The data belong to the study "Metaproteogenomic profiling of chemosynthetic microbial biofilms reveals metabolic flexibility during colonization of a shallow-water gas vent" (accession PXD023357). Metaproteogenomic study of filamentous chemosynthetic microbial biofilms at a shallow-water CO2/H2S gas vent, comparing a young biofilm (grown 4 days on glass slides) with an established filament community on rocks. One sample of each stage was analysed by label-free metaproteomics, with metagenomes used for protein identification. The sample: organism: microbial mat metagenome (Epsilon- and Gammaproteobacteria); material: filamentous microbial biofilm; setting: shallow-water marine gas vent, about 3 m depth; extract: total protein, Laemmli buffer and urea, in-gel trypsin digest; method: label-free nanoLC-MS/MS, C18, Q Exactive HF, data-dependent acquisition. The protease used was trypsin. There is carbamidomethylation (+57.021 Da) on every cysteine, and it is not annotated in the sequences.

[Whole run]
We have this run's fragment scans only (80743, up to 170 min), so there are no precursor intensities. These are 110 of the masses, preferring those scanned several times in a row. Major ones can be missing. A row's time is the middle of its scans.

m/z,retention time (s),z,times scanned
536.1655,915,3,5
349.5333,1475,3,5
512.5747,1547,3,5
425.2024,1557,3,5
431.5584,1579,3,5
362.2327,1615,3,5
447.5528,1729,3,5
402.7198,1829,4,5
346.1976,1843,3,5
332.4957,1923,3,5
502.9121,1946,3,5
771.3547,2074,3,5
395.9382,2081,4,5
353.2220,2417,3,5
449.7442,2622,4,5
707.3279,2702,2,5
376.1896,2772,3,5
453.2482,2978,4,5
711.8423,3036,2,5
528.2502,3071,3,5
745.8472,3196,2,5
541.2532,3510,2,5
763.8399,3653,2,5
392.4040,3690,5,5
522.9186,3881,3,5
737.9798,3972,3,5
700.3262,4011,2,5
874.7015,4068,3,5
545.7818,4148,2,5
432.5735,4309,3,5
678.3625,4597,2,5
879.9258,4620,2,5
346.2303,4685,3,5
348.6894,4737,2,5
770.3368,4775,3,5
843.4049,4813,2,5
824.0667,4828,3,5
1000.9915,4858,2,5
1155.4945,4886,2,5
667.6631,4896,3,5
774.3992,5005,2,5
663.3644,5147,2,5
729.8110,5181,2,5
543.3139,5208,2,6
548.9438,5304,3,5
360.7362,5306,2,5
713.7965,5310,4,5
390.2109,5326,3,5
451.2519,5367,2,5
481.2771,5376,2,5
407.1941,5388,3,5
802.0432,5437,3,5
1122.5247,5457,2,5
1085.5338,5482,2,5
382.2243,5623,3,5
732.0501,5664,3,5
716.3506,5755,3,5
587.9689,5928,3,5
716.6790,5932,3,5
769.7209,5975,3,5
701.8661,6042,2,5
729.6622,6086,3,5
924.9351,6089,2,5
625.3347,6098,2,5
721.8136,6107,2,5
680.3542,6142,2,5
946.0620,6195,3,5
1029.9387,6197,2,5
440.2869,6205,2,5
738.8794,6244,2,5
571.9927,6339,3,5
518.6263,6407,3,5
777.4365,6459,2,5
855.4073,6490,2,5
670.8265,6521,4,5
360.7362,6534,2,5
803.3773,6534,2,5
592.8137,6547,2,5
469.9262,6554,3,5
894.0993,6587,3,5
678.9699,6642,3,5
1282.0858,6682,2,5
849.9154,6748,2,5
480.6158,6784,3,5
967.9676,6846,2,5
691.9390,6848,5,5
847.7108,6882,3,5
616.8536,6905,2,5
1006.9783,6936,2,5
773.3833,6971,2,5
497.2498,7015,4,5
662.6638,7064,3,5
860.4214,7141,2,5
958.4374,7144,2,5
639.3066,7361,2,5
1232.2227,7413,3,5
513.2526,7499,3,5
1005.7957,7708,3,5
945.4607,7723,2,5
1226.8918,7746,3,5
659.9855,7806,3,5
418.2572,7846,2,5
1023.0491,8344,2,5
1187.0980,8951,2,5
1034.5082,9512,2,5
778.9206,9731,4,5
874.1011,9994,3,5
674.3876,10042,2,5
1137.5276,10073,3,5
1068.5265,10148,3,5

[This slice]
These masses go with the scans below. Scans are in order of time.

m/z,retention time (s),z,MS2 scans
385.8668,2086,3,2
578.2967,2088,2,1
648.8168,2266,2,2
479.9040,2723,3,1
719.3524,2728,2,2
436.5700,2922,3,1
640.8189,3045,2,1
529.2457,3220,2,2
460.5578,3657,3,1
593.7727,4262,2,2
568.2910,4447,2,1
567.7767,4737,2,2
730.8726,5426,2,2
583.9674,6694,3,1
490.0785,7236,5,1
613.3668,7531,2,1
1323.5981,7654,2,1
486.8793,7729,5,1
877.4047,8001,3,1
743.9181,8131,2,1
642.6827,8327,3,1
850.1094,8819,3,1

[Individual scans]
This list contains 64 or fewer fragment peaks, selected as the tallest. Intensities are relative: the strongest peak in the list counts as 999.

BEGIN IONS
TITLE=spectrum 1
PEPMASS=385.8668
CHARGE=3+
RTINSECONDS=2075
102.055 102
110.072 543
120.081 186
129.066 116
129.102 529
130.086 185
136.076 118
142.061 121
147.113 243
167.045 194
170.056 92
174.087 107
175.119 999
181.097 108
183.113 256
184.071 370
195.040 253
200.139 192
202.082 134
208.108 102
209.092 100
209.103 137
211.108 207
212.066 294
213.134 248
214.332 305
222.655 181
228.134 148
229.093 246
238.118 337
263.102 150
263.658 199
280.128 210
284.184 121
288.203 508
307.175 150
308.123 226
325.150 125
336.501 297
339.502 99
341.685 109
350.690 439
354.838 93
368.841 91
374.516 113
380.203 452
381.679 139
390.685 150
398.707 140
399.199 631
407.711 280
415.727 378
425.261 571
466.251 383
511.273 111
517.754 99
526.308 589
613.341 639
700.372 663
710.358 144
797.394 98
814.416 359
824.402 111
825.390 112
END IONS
ID: NNLNSSTHIR
How sure: very high
Peak labels: {"110.072": "H immonium", "174.087": "internal NS-CO", "175.119": "y1+", "184.071": "internal NS-H2O", "200.139": "internal NL-CO", "202.082": "internal NS", "212.066": "b2-NH3+", "213.134": "y3++", "228.134": "internal NL", "229.093": "b2+", "263.658": "y4++", "288.203": "y2+", "307.175": "y5++", "325.150": "b3-NH3+", "341.685": "y6-H2O++", "350.690": "y6++", "398.707": "y7-H2O++", "399.199": "y7-NH3++", "407.711": "y7++", "425.261": "y3+", "526.308": "y4+", "613.341": "y5+", "700.372": "y6+", "797.394": "y7-NH3+", "814.416": "y7+"}

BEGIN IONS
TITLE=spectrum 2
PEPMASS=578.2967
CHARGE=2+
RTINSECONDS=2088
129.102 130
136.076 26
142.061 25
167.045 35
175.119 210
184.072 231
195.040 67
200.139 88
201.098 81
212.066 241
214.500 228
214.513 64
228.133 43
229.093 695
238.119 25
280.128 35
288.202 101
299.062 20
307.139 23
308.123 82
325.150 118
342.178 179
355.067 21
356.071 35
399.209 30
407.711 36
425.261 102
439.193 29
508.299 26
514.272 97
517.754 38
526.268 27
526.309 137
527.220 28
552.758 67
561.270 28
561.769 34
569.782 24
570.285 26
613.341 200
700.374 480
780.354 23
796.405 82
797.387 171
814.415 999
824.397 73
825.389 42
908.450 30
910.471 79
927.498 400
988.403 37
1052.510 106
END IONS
Same neutral mass as scan 1, in a different charge state and at about the same time. Shared peaks include that scan's y1+, y2+, y3+, y4+, y5+, y6+, y7+ and y7++.
ID: NNLNSSTHIR
How sure: very high
Peak labels: {"175.119": "y1+", "200.139": "internal NL-CO", "201.098": "a2+", "212.066": "b2-NH3+", "228.133": "internal NL", "229.093": "b2+", "288.202": "y2+", "325.150": "b3-NH3+", "342.178": "b3+", "407.711": "y7++", "425.261": "y3+", "439.193": "b4-NH3+", "508.299": "y4-H2O+", "526.309": "y4+", "569.782": "p-NH3++", "570.285": "p-NH3++ isotope", "613.341": "y5+", "700.374": "y6+", "796.405": "y7-H2O+", "797.387": "y7-NH3+", "814.415": "y7+", "910.471": "y8-NH3+", "927.498": "y8+"}

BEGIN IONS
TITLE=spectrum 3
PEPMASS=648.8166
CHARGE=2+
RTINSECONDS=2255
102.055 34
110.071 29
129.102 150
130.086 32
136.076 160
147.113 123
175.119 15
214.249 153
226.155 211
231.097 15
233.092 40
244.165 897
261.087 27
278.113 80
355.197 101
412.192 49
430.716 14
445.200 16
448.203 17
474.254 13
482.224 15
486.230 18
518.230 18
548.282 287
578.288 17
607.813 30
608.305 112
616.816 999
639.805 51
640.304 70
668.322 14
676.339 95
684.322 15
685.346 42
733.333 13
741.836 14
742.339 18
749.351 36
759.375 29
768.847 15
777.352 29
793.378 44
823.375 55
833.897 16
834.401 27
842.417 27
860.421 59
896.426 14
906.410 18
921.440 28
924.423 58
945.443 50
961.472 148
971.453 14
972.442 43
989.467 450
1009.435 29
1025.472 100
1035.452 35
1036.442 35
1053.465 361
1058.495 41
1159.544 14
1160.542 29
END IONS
ID: RLYDQM(+15.99)TEPK
How sure: very high
Peak labels: {"102.055": "E immonium", "129.102": "y1-H2O+", "130.086": "y1-NH3+", "136.076": "Y immonium", "147.113": "y1+", "226.155": "y2-H2O+", "231.097": "internal TE", "244.165": "y2+", "355.197": "y3-H2O+", "412.192": "b6++", "474.254": "y4+", "518.230": "b8-H2O++", "548.282": "b4+", "616.816": "p-CH4SO++", "639.805": "p-H2O++", "640.304": "p-NH3++", "676.339": "b5+", "685.346": "y6-CH4SO+", "749.351": "y6+", "759.375": "b6-CH4SO+", "823.375": "b6+", "860.421": "b7-CH4SO+", "896.426": "a7+", "906.410": "b7-H2O+", "924.423": "b7+", "989.467": "b8-CH4SO+", "1009.435": "y8-H2O+", "1025.472": "a8+", "1035.452": "b8-H2O+", "1036.442": "b8-NH3+", "1053.465": "b8+"}

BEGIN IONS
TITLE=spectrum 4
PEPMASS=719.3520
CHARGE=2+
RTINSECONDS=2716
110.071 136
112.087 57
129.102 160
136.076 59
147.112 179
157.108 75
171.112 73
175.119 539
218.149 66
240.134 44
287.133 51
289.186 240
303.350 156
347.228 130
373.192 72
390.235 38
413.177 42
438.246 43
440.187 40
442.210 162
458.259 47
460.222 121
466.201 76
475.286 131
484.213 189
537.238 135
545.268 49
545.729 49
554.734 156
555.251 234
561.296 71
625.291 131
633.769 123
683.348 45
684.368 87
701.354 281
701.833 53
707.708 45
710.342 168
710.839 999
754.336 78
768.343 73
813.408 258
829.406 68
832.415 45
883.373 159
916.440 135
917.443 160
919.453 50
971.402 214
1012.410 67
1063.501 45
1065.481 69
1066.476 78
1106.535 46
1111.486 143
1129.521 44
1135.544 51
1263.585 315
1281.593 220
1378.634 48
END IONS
ID: RAVVEEEYSAER
How sure: very high
Peak labels: {"112.087": "R-NH3 immonium", "136.076": "Y immonium", "157.108": "y1-H2O+", "171.112": "internal AV", "175.119": "y1+", "287.133": "y2-NH3+", "625.291": "y5+", "684.368": "b6+", "710.342": "p-H2O++", "710.839": "p-NH3++", "754.336": "y6+", "813.408": "b7+", "883.373": "y7+", "1012.410": "y8+", "1063.501": "b9+", "1111.486": "y9+", "1263.585": "b11+", "1281.593": "y11+"}

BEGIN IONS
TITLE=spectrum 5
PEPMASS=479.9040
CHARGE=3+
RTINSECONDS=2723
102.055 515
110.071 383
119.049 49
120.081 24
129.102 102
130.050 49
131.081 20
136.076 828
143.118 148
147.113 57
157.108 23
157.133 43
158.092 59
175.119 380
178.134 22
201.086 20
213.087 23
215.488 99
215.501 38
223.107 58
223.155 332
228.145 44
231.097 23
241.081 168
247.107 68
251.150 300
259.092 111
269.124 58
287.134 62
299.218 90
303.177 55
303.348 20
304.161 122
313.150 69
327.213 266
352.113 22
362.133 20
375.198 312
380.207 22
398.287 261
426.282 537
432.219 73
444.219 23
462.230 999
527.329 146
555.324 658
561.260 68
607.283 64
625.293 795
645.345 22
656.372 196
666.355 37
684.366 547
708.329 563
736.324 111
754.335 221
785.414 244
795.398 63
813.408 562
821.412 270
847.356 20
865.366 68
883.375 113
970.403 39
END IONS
The same neutral mass as scan 4, at another charge and at about the same time. The peaks in common include scan 4's b6+, b7+, y1+, y5+, y6+ and y7+.
ID: RAVVEEEYSAER
How sure: very high
Peak labels: {"102.055": "E immonium", "136.076": "Y immonium", "157.108": "y1-H2O+", "158.092": "y1-NH3+", "175.119": "y1+", "201.086": "internal AE", "223.107": "y4-NH3++", "228.145": "b2+", "231.097": "internal EE-CO", "241.081": "internal EE-H2O", "259.092": "internal EE", "287.134": "y2-NH3+", "299.218": "a3+", "304.161": "y2+", "313.150": "y5++", "327.213": "b3+", "375.198": "y3+", "398.287": "a4+", "426.282": "b4+", "444.219": "y4-H2O+", "462.230": "y4+", "527.329": "a5+", "555.324": "b5+", "607.283": "y5-H2O+", "625.293": "y5+", "656.372": "a6+", "666.355": "b6-H2O+", "684.366": "b6+", "736.324": "y6-H2O+", "754.335": "y6+", "785.414": "a7+", "795.398": "b7-H2O+", "813.408": "b7+", "865.366": "y7-H2O+", "883.375": "y7+"}

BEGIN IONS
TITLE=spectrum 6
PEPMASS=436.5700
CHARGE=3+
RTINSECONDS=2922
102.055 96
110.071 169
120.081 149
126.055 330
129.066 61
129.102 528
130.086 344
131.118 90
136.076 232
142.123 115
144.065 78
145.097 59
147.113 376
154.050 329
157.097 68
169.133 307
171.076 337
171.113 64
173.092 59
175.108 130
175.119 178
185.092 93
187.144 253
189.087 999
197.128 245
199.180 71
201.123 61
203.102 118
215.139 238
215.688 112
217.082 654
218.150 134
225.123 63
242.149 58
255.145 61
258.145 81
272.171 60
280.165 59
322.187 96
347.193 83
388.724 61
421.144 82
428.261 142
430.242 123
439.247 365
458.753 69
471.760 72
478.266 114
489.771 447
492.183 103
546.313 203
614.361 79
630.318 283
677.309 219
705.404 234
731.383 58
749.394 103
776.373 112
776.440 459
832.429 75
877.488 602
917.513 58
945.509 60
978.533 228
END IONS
ID: SELTTAARPYAK
How sure: very high
Peak labels: {"102.055": "E immonium", "129.102": "y1-H2O+", "130.086": "y1-NH3+", "136.076": "Y immonium", "145.097": "internal TA-CO", "147.113": "y1+", "173.092": "internal TA", "175.108": "internal TT-CO", "185.092": "internal TT-H2O", "187.144": "internal LT-CO", "189.087": "a2+", "197.128": "internal LT-H2O", "201.123": "y2-NH3+", "203.102": "internal TT", "215.139": "internal LT", "217.082": "b2+", "218.150": "y2+", "388.724": "y7++", "430.242": "y8-H2O++", "439.247": "y8++", "478.266": "y4+", "489.771": "y9++", "546.313": "y10++", "705.404": "y6+", "776.440": "y7+", "877.488": "y8+", "978.533": "y9+"}

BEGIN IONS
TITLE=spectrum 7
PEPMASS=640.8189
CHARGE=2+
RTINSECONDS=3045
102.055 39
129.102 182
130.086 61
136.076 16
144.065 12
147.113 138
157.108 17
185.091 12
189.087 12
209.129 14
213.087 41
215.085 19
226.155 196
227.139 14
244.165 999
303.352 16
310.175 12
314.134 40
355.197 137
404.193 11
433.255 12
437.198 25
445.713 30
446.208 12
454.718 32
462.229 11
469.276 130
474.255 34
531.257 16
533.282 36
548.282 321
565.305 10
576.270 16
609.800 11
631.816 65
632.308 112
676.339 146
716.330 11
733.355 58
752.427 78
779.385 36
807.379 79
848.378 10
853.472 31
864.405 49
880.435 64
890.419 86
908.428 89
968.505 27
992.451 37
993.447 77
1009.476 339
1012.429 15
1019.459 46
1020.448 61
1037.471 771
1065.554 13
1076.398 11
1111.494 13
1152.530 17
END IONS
Against scan 3, this peptide measures about 16.00 Da lighter. Recurring here: that scan's b4+, b5+, y1+, y2+ and y4+. Moved by the same mass, divided by the ion's charge: that scan's b6+ to 807.379, b6++ to 404.193, b7+ to 908.428, b8+ to 1037.471, y6+ to 733.355.
ID: RLYDQMTEPK
How sure: very high
Peak labels: {"102.055": "E immonium", "129.102": "y1-H2O+", "130.086": "y1-NH3+", "136.076": "Y immonium", "147.113": "y1+", "226.155": "y2-H2O+", "227.139": "y2-NH3+", "244.165": "y2+", "355.197": "y3-H2O+", "404.193": "b6++", "433.255": "b3+", "445.713": "b7-H2O++", "446.208": "b7-NH3++", "454.718": "b7++", "474.255": "y4+", "531.257": "b4-NH3+", "548.282": "b4+", "631.816": "p-H2O++", "632.308": "p-NH3++", "676.339": "b5+", "716.330": "y6-NH3+", "733.355": "y6+", "779.385": "a6+", "807.379": "b6+", "848.378": "y7+", "880.435": "a7+", "890.419": "b7-H2O+", "908.428": "b7+", "1009.476": "a8+", "1019.459": "b8-H2O+", "1020.448": "b8-NH3+", "1037.471": "b8+"}
Probable co-eluting peptide: DTPDTPSVPPQK/2 at m/z 641.32, with b3+ 314.134, y4+ 469.276, y7+ 752.427, y8+ 853.472, y9+ 968.505, y10+ 1065.554

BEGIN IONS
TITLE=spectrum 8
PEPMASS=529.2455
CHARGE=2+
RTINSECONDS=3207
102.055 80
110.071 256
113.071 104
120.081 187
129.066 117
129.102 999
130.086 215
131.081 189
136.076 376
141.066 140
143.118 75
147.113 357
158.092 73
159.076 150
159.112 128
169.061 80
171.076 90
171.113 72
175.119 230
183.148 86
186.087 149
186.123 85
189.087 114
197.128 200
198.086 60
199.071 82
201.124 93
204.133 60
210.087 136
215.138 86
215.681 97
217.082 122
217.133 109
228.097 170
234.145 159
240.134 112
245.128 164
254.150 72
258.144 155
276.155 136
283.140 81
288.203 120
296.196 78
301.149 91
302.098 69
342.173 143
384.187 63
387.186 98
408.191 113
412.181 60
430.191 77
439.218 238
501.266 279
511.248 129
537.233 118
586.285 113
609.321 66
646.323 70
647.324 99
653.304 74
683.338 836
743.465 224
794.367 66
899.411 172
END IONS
ID: GTSEPFYEK
How sure: high
Peak labels: {"102.055": "E immonium", "120.081": "F immonium", "129.102": "y1-H2O+", "130.086": "y1-NH3+", "131.081": "a2+", "136.076": "Y immonium", "141.066": "b2-H2O+", "147.113": "y1+", "159.076": "b2+", "228.097": "b3-H2O+", "258.144": "y2-H2O+", "276.155": "y2+", "342.173": "y5++", "408.191": "internal PFY", "439.218": "y3+", "537.233": "internal EPFY", "586.285": "y4+", "683.338": "y5+", "794.367": "y6-H2O+", "899.411": "y7+"}

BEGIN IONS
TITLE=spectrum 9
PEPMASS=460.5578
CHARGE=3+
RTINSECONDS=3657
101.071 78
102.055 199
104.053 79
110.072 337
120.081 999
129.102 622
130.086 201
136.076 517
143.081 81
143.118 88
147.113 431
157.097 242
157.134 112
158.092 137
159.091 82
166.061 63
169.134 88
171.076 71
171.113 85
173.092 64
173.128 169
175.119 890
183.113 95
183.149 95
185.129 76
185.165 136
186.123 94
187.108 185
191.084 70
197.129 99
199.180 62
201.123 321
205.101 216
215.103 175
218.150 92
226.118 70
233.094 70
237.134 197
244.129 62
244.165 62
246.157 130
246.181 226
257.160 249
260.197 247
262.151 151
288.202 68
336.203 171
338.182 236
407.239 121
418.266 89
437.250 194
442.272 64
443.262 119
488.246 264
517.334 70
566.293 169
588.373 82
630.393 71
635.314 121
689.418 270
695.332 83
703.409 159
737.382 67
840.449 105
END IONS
ID: VHVAYDEEVYR
How sure: very high
Peak labels: {"102.055": "E immonium", "110.072": "H immonium", "136.076": "Y immonium", "158.092": "y1-NH3+", "175.119": "y1+", "237.134": "b2+", "336.203": "b3+", "338.182": "y2+", "407.239": "b4+", "437.250": "y3+", "566.293": "y4+", "695.332": "y5+"}

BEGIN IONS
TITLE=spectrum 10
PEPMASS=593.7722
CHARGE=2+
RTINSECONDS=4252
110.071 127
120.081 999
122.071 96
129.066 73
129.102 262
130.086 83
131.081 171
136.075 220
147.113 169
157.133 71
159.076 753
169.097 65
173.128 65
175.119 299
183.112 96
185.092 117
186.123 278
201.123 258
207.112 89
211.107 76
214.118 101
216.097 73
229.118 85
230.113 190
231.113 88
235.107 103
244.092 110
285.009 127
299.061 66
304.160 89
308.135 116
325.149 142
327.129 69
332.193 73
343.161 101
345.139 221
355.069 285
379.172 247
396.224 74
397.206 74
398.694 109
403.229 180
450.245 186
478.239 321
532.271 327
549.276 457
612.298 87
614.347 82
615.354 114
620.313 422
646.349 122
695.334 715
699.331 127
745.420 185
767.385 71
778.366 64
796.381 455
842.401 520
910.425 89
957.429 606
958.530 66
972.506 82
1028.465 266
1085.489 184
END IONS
ID: TGADFFNCVR
How sure: moderate
Peak labels: {"120.081": "F immonium", "131.081": "a2+", "159.076": "b2+", "175.119": "y1+", "230.113": "b3+", "244.092": "internal GAD", "327.129": "b4-H2O+", "345.139": "b4+", "695.334": "y5+", "842.401": "y6+", "957.429": "y7+", "1028.465": "y8+", "1085.489": "y9+"}

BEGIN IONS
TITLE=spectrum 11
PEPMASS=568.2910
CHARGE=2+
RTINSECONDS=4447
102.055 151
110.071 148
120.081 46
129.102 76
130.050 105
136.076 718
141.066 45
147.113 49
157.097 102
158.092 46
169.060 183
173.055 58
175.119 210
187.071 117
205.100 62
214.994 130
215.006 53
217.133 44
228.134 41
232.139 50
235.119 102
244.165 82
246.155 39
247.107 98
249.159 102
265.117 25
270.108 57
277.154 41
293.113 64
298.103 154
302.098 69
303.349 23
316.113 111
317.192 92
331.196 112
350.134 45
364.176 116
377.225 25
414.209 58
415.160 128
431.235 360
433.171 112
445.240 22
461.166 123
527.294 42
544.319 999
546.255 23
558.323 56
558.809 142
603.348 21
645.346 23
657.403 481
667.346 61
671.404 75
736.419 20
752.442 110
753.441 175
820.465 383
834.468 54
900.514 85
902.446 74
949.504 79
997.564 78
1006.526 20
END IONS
ID: EGEYILNAAR
How sure: very high
Peak labels: {"102.055": "a1+", "136.076": "Y immonium", "158.092": "y1-NH3+", "169.060": "b2-H2O+", "175.119": "y1+", "187.071": "b2+", "228.134": "internal LN", "246.155": "y2+", "249.159": "internal YI-CO", "265.117": "internal EY-CO", "277.154": "internal YI", "293.113": "internal EY", "298.103": "b3-H2O+", "316.113": "b3+", "317.192": "y3+", "350.134": "internal GEY", "414.209": "y4-NH3+", "431.235": "y4+", "461.166": "b4-H2O+", "527.294": "y5-NH3+", "544.319": "y5+", "657.403": "y6+", "820.465": "y7+", "949.504": "y8+", "1006.526": "y9+"}

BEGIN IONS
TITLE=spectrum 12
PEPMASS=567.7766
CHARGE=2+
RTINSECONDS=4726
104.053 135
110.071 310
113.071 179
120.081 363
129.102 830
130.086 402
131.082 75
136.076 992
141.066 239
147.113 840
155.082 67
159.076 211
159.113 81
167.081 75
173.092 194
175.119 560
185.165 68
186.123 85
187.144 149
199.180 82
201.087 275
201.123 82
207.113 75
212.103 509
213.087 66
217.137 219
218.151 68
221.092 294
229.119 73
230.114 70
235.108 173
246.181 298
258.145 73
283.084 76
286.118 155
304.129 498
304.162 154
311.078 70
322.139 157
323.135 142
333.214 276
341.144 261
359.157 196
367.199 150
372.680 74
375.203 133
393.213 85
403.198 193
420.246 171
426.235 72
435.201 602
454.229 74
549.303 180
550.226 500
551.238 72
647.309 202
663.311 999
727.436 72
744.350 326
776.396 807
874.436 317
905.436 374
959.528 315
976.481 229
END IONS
ID: GTAEIIDMER
How sure: very high
Peak labels: {"104.053": "M immonium", "131.082": "a2+", "141.066": "b2-H2O+", "159.076": "b2+", "175.119": "y1+", "212.103": "b3-H2O+", "230.114": "b3+", "304.162": "y2+", "341.144": "b4-H2O+", "359.157": "b4+", "435.201": "y3+", "454.229": "b5-H2O+", "550.226": "y4+", "663.311": "y5+", "776.396": "y6+", "905.436": "y7+", "976.481": "y8+"}

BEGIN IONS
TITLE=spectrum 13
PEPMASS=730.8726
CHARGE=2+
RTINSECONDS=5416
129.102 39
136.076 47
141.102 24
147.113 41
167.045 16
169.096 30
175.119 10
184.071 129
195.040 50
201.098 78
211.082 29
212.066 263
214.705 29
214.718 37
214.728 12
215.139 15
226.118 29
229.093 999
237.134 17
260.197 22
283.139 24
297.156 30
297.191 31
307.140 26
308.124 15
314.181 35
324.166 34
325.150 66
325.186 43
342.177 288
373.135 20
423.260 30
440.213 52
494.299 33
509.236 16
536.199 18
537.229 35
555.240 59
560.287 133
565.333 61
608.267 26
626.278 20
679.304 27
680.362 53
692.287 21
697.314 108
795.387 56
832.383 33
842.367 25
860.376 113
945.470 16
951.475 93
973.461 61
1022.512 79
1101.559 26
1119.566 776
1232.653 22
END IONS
ID: no peptide assigned

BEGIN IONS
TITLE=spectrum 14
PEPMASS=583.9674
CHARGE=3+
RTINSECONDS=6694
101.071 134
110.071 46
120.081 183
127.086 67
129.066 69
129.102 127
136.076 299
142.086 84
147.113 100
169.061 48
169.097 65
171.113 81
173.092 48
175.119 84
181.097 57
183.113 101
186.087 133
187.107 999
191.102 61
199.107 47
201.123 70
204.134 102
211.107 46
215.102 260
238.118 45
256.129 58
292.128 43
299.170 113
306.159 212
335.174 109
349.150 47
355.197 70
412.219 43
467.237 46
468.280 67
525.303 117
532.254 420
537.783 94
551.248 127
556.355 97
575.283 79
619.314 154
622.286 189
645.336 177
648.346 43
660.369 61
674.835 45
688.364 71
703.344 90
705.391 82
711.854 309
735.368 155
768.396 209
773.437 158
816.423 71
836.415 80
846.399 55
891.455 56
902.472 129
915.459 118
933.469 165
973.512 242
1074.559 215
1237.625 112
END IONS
ID: DVIGQYTAEKLPEMR
How sure: very high
Peak labels: {"101.071": "Q immonium", "136.076": "Y immonium", "171.113": "internal IG", "173.092": "internal TA", "175.119": "y1+", "186.087": "internal GQ", "187.107": "a2+", "215.102": "b2+", "292.128": "internal QY", "299.170": "internal IGQ", "306.159": "y2+", "349.150": "internal GQY", "532.254": "y4+", "537.783": "y9++", "619.314": "y10++", "645.336": "y5+", "674.835": "y11-NH3++", "703.344": "y12-NH3++", "711.854": "y12++", "768.396": "y13++", "773.437": "y6+", "902.472": "y7+", "973.512": "y8+", "1074.559": "y9+", "1237.625": "y10+"}
Probable co-eluting peptide: IPSAVGYQPTLASEMGK/3 at m/z 583.63, with y1+ 147.113, y2+ 204.134, y3+ 335.174, b5+ 468.280, b6+ 525.303, y5+ 551.248, y6+ 622.286, b7+ 688.364, y7+ 735.368, b8+ 816.423, y8+ 836.415, y9+ 933.469

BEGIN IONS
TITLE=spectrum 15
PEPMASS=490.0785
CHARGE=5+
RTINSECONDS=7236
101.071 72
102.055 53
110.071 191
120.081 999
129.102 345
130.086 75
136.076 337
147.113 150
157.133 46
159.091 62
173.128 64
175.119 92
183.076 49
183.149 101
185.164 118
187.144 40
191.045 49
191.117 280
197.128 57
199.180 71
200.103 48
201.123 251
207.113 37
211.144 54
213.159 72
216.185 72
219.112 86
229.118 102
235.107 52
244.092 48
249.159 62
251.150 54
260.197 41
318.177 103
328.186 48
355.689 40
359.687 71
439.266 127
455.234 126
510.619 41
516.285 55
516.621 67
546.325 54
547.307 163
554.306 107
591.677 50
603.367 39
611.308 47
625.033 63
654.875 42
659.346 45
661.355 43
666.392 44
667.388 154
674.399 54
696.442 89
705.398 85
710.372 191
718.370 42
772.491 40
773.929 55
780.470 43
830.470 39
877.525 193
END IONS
ID: FAQDIVLLHTVGM(+15.99)KPIIVHGGGK
How sure: very high
Peak labels: {"101.071": "Q immonium", "110.071": "H immonium", "120.081": "F immonium", "129.102": "y1-H2O+", "130.086": "y1-NH3+", "147.113": "y1+", "173.128": "internal TV-CO", "183.149": "internal PI-CO", "185.164": "internal IV-CO", "191.117": "a2+", "200.103": "internal AQ", "201.123": "internal TV", "211.144": "internal PI", "213.159": "internal IV", "219.112": "b2+", "229.118": "internal DI", "244.092": "internal QD", "251.150": "internal LH", "318.177": "y4+", "328.186": "internal DIV", "439.266": "y9++", "455.234": "y5+", "516.285": "y15+++", "516.621": "y15+++ isotope", "554.306": "y6+", "591.677": "y17+++", "654.875": "y13++", "667.388": "y7+", "705.398": "y14++", "773.929": "y15++", "780.470": "y8+", "830.470": "y16++", "877.525": "y9+"}

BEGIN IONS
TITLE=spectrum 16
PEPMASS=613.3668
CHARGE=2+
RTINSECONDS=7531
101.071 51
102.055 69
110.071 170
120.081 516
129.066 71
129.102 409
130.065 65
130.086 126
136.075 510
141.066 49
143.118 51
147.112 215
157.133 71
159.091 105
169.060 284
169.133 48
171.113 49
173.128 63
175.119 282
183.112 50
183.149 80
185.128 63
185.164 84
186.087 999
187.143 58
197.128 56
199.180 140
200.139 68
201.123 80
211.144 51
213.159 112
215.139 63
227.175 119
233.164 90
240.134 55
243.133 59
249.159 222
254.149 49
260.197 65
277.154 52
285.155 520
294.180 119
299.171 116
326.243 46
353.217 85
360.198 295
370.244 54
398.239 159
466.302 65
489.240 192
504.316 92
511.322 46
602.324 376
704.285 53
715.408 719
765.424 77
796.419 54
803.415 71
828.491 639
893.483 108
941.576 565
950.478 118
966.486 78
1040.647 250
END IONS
ID: GQVLILLEGQR
How sure: very high
Peak labels: {"101.071": "Q immonium", "102.055": "E immonium", "169.060": "b2-NH3+", "175.119": "y1+", "185.164": "internal VL-CO", "186.087": "b2+", "199.180": "internal LI-CO", "213.159": "internal VL", "215.139": "internal LE-CO", "227.175": "internal LI", "243.133": "internal LE", "285.155": "b3+", "326.243": "internal VLI", "360.198": "y3+", "370.244": "a4+", "398.239": "b4+", "489.240": "y4+", "511.322": "b5+", "602.324": "y5+", "715.408": "y6+", "828.491": "y7+", "941.576": "y8+", "1040.647": "y9+"}

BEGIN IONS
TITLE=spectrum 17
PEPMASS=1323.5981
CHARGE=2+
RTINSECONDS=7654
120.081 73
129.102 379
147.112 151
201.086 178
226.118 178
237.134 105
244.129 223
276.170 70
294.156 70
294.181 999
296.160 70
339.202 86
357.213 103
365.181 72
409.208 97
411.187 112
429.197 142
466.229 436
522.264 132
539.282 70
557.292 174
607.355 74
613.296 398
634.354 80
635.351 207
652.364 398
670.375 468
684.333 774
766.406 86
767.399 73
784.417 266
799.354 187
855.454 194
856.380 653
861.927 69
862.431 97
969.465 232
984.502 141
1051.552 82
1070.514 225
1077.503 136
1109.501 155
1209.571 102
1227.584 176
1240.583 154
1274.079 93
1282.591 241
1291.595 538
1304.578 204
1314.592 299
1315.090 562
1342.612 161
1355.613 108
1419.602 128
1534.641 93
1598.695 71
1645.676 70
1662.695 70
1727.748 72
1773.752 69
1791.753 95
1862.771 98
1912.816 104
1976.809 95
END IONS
ID: EALDKLNAEQDDSM(+15.99)TLGDAFGDFK
How sure: very high
Peak labels: {"120.081": "F immonium", "129.102": "y1-H2O+", "147.112": "y1+", "201.086": "b2+", "244.129": "internal DK", "276.170": "y2-H2O+", "294.181": "y2+", "296.160": "b3-H2O+", "357.213": "internal LDK", "409.208": "y3+", "411.187": "b4-H2O+", "429.197": "b4+", "466.229": "y4+", "539.282": "b5-H2O+", "557.292": "b5+", "613.296": "y5+", "652.364": "b6-H2O+", "670.375": "b6+", "684.333": "y6+", "766.406": "b7-H2O+", "784.417": "b7+", "799.354": "y7+", "855.454": "b8+", "856.380": "y8+", "969.465": "y9+", "984.502": "b9+", "1070.514": "y10+", "1077.503": "y20-CH4SO++", "1109.501": "y20++", "1209.571": "b11-H2O+", "1227.584": "b11+", "1240.583": "y12-CH4SO+", "1291.595": "p-CH4SO++", "1304.578": "y12+", "1314.592": "p-H2O++", "1315.090": "p-NH3++", "1342.612": "b12+", "1355.613": "y13-CH4SO+", "1419.602": "y13+", "1534.641": "y14+", "1598.695": "y15-CH4SO+", "1645.676": "y15-NH3+", "1662.695": "y15+", "1862.771": "y17+", "1912.816": "y18-CH4SO+", "1976.809": "y18+"}

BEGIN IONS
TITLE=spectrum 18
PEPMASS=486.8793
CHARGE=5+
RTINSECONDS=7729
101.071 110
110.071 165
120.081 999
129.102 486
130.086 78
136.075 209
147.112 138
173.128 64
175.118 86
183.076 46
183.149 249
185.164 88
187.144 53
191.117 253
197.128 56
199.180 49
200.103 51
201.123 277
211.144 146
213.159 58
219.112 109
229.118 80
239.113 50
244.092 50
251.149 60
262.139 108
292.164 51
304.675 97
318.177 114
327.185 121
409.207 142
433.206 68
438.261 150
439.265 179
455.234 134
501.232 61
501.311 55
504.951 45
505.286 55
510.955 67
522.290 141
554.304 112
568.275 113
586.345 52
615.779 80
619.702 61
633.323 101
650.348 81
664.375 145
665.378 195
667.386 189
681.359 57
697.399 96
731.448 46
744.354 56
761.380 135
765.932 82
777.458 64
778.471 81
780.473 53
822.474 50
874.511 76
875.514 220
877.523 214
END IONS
Relative to scan 15, this peptide measures about 16.00 Da lighter. Recurring here: that scan's y1+, y4+, y5+, y6+, y7+, y8+, y9+ and y9++. Moved by the same mass, divided by the ion's charge: scan 15's y14++ to 697.399, y15++ to 765.932, y15+++ to 510.955, y16++ to 822.474, y17+++ to 586.345.
ID: FAQDIVLLHTVGMKPIIVHGGGK
How sure: very high
Peak labels: {"101.071": "Q immonium", "110.071": "H immonium", "120.081": "F immonium", "129.102": "y1-H2O+", "130.086": "y1-NH3+", "147.112": "y1+", "191.117": "a2+", "219.112": "b2+", "318.177": "y4+", "439.265": "y9++", "455.234": "y5+", "510.955": "y15+++", "554.304": "y6+", "586.345": "y17+++", "667.386": "y7+", "697.399": "y14++", "765.932": "y15++", "780.473": "y8+", "822.474": "y16++", "877.523": "y9+"}

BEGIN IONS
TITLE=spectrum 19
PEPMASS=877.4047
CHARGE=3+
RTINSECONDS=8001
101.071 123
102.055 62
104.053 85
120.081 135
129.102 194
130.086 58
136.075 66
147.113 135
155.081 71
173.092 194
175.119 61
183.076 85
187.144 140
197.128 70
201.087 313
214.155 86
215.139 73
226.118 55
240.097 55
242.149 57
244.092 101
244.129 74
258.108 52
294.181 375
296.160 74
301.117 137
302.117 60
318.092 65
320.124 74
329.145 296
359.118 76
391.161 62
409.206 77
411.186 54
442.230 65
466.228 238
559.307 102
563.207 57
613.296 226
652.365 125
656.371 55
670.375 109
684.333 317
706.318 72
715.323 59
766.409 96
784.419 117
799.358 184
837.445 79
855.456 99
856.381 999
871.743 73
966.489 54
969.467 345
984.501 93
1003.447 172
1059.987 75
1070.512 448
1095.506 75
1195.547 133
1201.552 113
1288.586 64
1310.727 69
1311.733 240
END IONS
Compared with scan 17, the neutral mass is about 15.99 Da lighter. The peaks in common include scan 17's y3+, y4+, y5+, y6+, y7+, y8+, y9+ and y10+. Moved by the same mass: scan 17's y12+ to 1288.586.
ID: EALDKLNAEQDDSMTLGDAFGDFK
How sure: very high
Peak labels: {"101.071": "Q immonium", "102.055": "a1+", "104.053": "M immonium", "120.081": "F immonium", "129.102": "y1-H2O+", "130.086": "y1-NH3+", "147.113": "y1+", "173.092": "a2+", "183.076": "b2-H2O+", "187.144": "internal TL-CO", "197.128": "internal TL-H2O", "201.087": "b2+", "215.139": "internal TL", "240.097": "internal EQ-H2O", "244.092": "internal QD", "244.129": "internal DK", "258.108": "internal EQ", "294.181": "y2+", "296.160": "b3-H2O+", "302.117": "internal SMT-H2O", "318.092": "internal DDS", "320.124": "internal SMT", "329.145": "internal AEQ", "359.118": "internal QDD", "391.161": "internal GDAF", "409.206": "y3+", "411.186": "b4-H2O+", "466.228": "y4+", "613.296": "y5+", "652.365": "b6-H2O+", "670.375": "b6+", "684.333": "y6+", "706.318": "b13-H2O++", "715.323": "b13++", "766.409": "b7-H2O+", "784.419": "b7+", "799.358": "y7+", "837.445": "b8-H2O+", "855.456": "b8+", "856.381": "y8+", "966.489": "b9-H2O+", "969.467": "y9+", "984.501": "b9+", "1070.512": "y10+", "1201.552": "y11+", "1288.586": "y12+"}

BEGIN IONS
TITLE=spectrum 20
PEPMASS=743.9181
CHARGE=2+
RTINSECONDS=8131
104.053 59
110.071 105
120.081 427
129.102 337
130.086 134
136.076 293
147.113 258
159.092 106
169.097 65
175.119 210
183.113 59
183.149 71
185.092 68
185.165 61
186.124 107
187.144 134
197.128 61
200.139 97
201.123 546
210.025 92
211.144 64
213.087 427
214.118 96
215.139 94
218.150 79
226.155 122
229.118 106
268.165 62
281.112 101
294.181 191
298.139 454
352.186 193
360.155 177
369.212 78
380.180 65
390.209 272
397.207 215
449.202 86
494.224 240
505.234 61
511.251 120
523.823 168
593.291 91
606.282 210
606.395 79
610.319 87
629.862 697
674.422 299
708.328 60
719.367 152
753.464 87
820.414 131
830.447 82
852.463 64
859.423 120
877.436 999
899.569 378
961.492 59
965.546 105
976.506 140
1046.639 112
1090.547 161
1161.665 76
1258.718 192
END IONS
ID: DIPDFPKPGIIFK
How sure: very high
Peak labels: {"120.081": "F immonium", "129.102": "y1-H2O+", "130.086": "y1-NH3+", "147.113": "y1+", "201.123": "a2+", "229.118": "b2+", "268.165": "internal PGI", "294.181": "y2+", "360.155": "internal PDF", "523.823": "y9++", "606.395": "internal PKPGII", "629.862": "y11++", "674.422": "y6+", "899.569": "y8+", "1046.639": "y9+", "1161.665": "y10+", "1258.718": "y11+"}

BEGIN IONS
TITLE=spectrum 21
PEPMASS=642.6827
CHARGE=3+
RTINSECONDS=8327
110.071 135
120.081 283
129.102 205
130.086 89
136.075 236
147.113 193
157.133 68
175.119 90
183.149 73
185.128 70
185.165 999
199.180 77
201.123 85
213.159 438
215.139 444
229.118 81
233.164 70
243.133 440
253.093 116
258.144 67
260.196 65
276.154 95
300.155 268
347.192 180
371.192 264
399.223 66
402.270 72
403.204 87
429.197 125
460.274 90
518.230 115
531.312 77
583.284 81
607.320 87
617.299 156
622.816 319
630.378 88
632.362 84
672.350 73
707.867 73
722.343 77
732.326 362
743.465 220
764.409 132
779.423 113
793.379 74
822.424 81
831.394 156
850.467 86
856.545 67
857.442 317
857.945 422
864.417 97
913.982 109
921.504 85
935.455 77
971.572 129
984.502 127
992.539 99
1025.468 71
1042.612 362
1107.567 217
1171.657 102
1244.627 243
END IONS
ID: not identified

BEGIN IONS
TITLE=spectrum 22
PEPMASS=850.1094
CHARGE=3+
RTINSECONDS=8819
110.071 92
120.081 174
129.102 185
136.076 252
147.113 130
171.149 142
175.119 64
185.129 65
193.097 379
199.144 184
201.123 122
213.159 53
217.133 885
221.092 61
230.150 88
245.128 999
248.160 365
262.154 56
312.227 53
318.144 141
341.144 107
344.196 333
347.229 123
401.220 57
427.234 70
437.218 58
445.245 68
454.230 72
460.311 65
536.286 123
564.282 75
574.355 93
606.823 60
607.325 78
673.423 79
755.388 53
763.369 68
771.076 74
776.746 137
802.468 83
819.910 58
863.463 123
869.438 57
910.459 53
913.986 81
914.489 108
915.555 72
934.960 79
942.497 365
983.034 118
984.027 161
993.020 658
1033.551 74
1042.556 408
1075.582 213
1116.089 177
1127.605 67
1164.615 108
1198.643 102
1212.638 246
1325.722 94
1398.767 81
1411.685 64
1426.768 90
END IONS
ID: GYPFVTGTGELTLHCLEVNLVTK
How sure: very high
Peak labels: {"110.071": "H immonium", "120.081": "F immonium", "129.102": "y1-H2O+", "136.076": "Y immonium", "147.113": "y1+", "193.097": "a2+", "201.123": "internal VT", "213.159": "internal LV", "217.133": "internal PF-CO", "221.092": "b2+", "230.150": "y2-H2O+", "245.128": "internal PF", "248.160": "y2+", "318.144": "b3+", "344.196": "internal PFV", "347.229": "y3+", "445.245": "internal PFVT", "460.311": "y4+", "536.286": "a5+", "564.282": "b5+", "574.355": "y5+", "606.823": "y10++", "607.325": "y10++ isotope", "673.423": "y6+", "776.746": "y21+++", "802.468": "y7+", "863.463": "y15++", "913.986": "y16++", "914.489": "y16++ isotope", "915.555": "y8+", "942.497": "y17++", "993.020": "y18++", "1033.551": "y19-H2O++", "1042.556": "y19++", "1075.582": "y9+", "1116.089": "y20++", "1164.615": "y21++", "1212.638": "y10+", "1325.722": "y11+", "1426.768": "y12+"}

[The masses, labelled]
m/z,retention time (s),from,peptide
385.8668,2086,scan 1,NNLNSSTHIR
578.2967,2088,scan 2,NNLNSSTHIR
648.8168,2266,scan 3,RLYDQM(+15.99)TEPK
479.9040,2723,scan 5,RAVVEEEYSAER
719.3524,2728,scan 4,RAVVEEEYSAER
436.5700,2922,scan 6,SELTTAARPYAK
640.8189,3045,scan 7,RLYDQMTEPK
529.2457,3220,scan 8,GTSEPFYEK
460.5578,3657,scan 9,VHVAYDEEVYR
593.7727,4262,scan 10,TGADFFNCVR (uncertain)
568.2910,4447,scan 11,EGEYILNAAR
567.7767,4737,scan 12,GTAEIIDMER
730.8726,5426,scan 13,unknown
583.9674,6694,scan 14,DVIGQYTAEKLPEMR
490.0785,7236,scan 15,FAQDIVLLHTVGM(+15.99)KPIIVHGGGK
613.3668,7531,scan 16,GQVLILLEGQR
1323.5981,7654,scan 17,EALDKLNAEQDDSM(+15.99)TLGDAFGDFK
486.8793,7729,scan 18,FAQDIVLLHTVGMKPIIVHGGGK
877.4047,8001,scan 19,EALDKLNAEQDDSMTLGDAFGDFK
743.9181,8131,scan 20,DIPDFPKPGIIFK
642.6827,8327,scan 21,unknown
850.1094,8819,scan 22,GYPFVTGTGELTLHCLEVNLVTK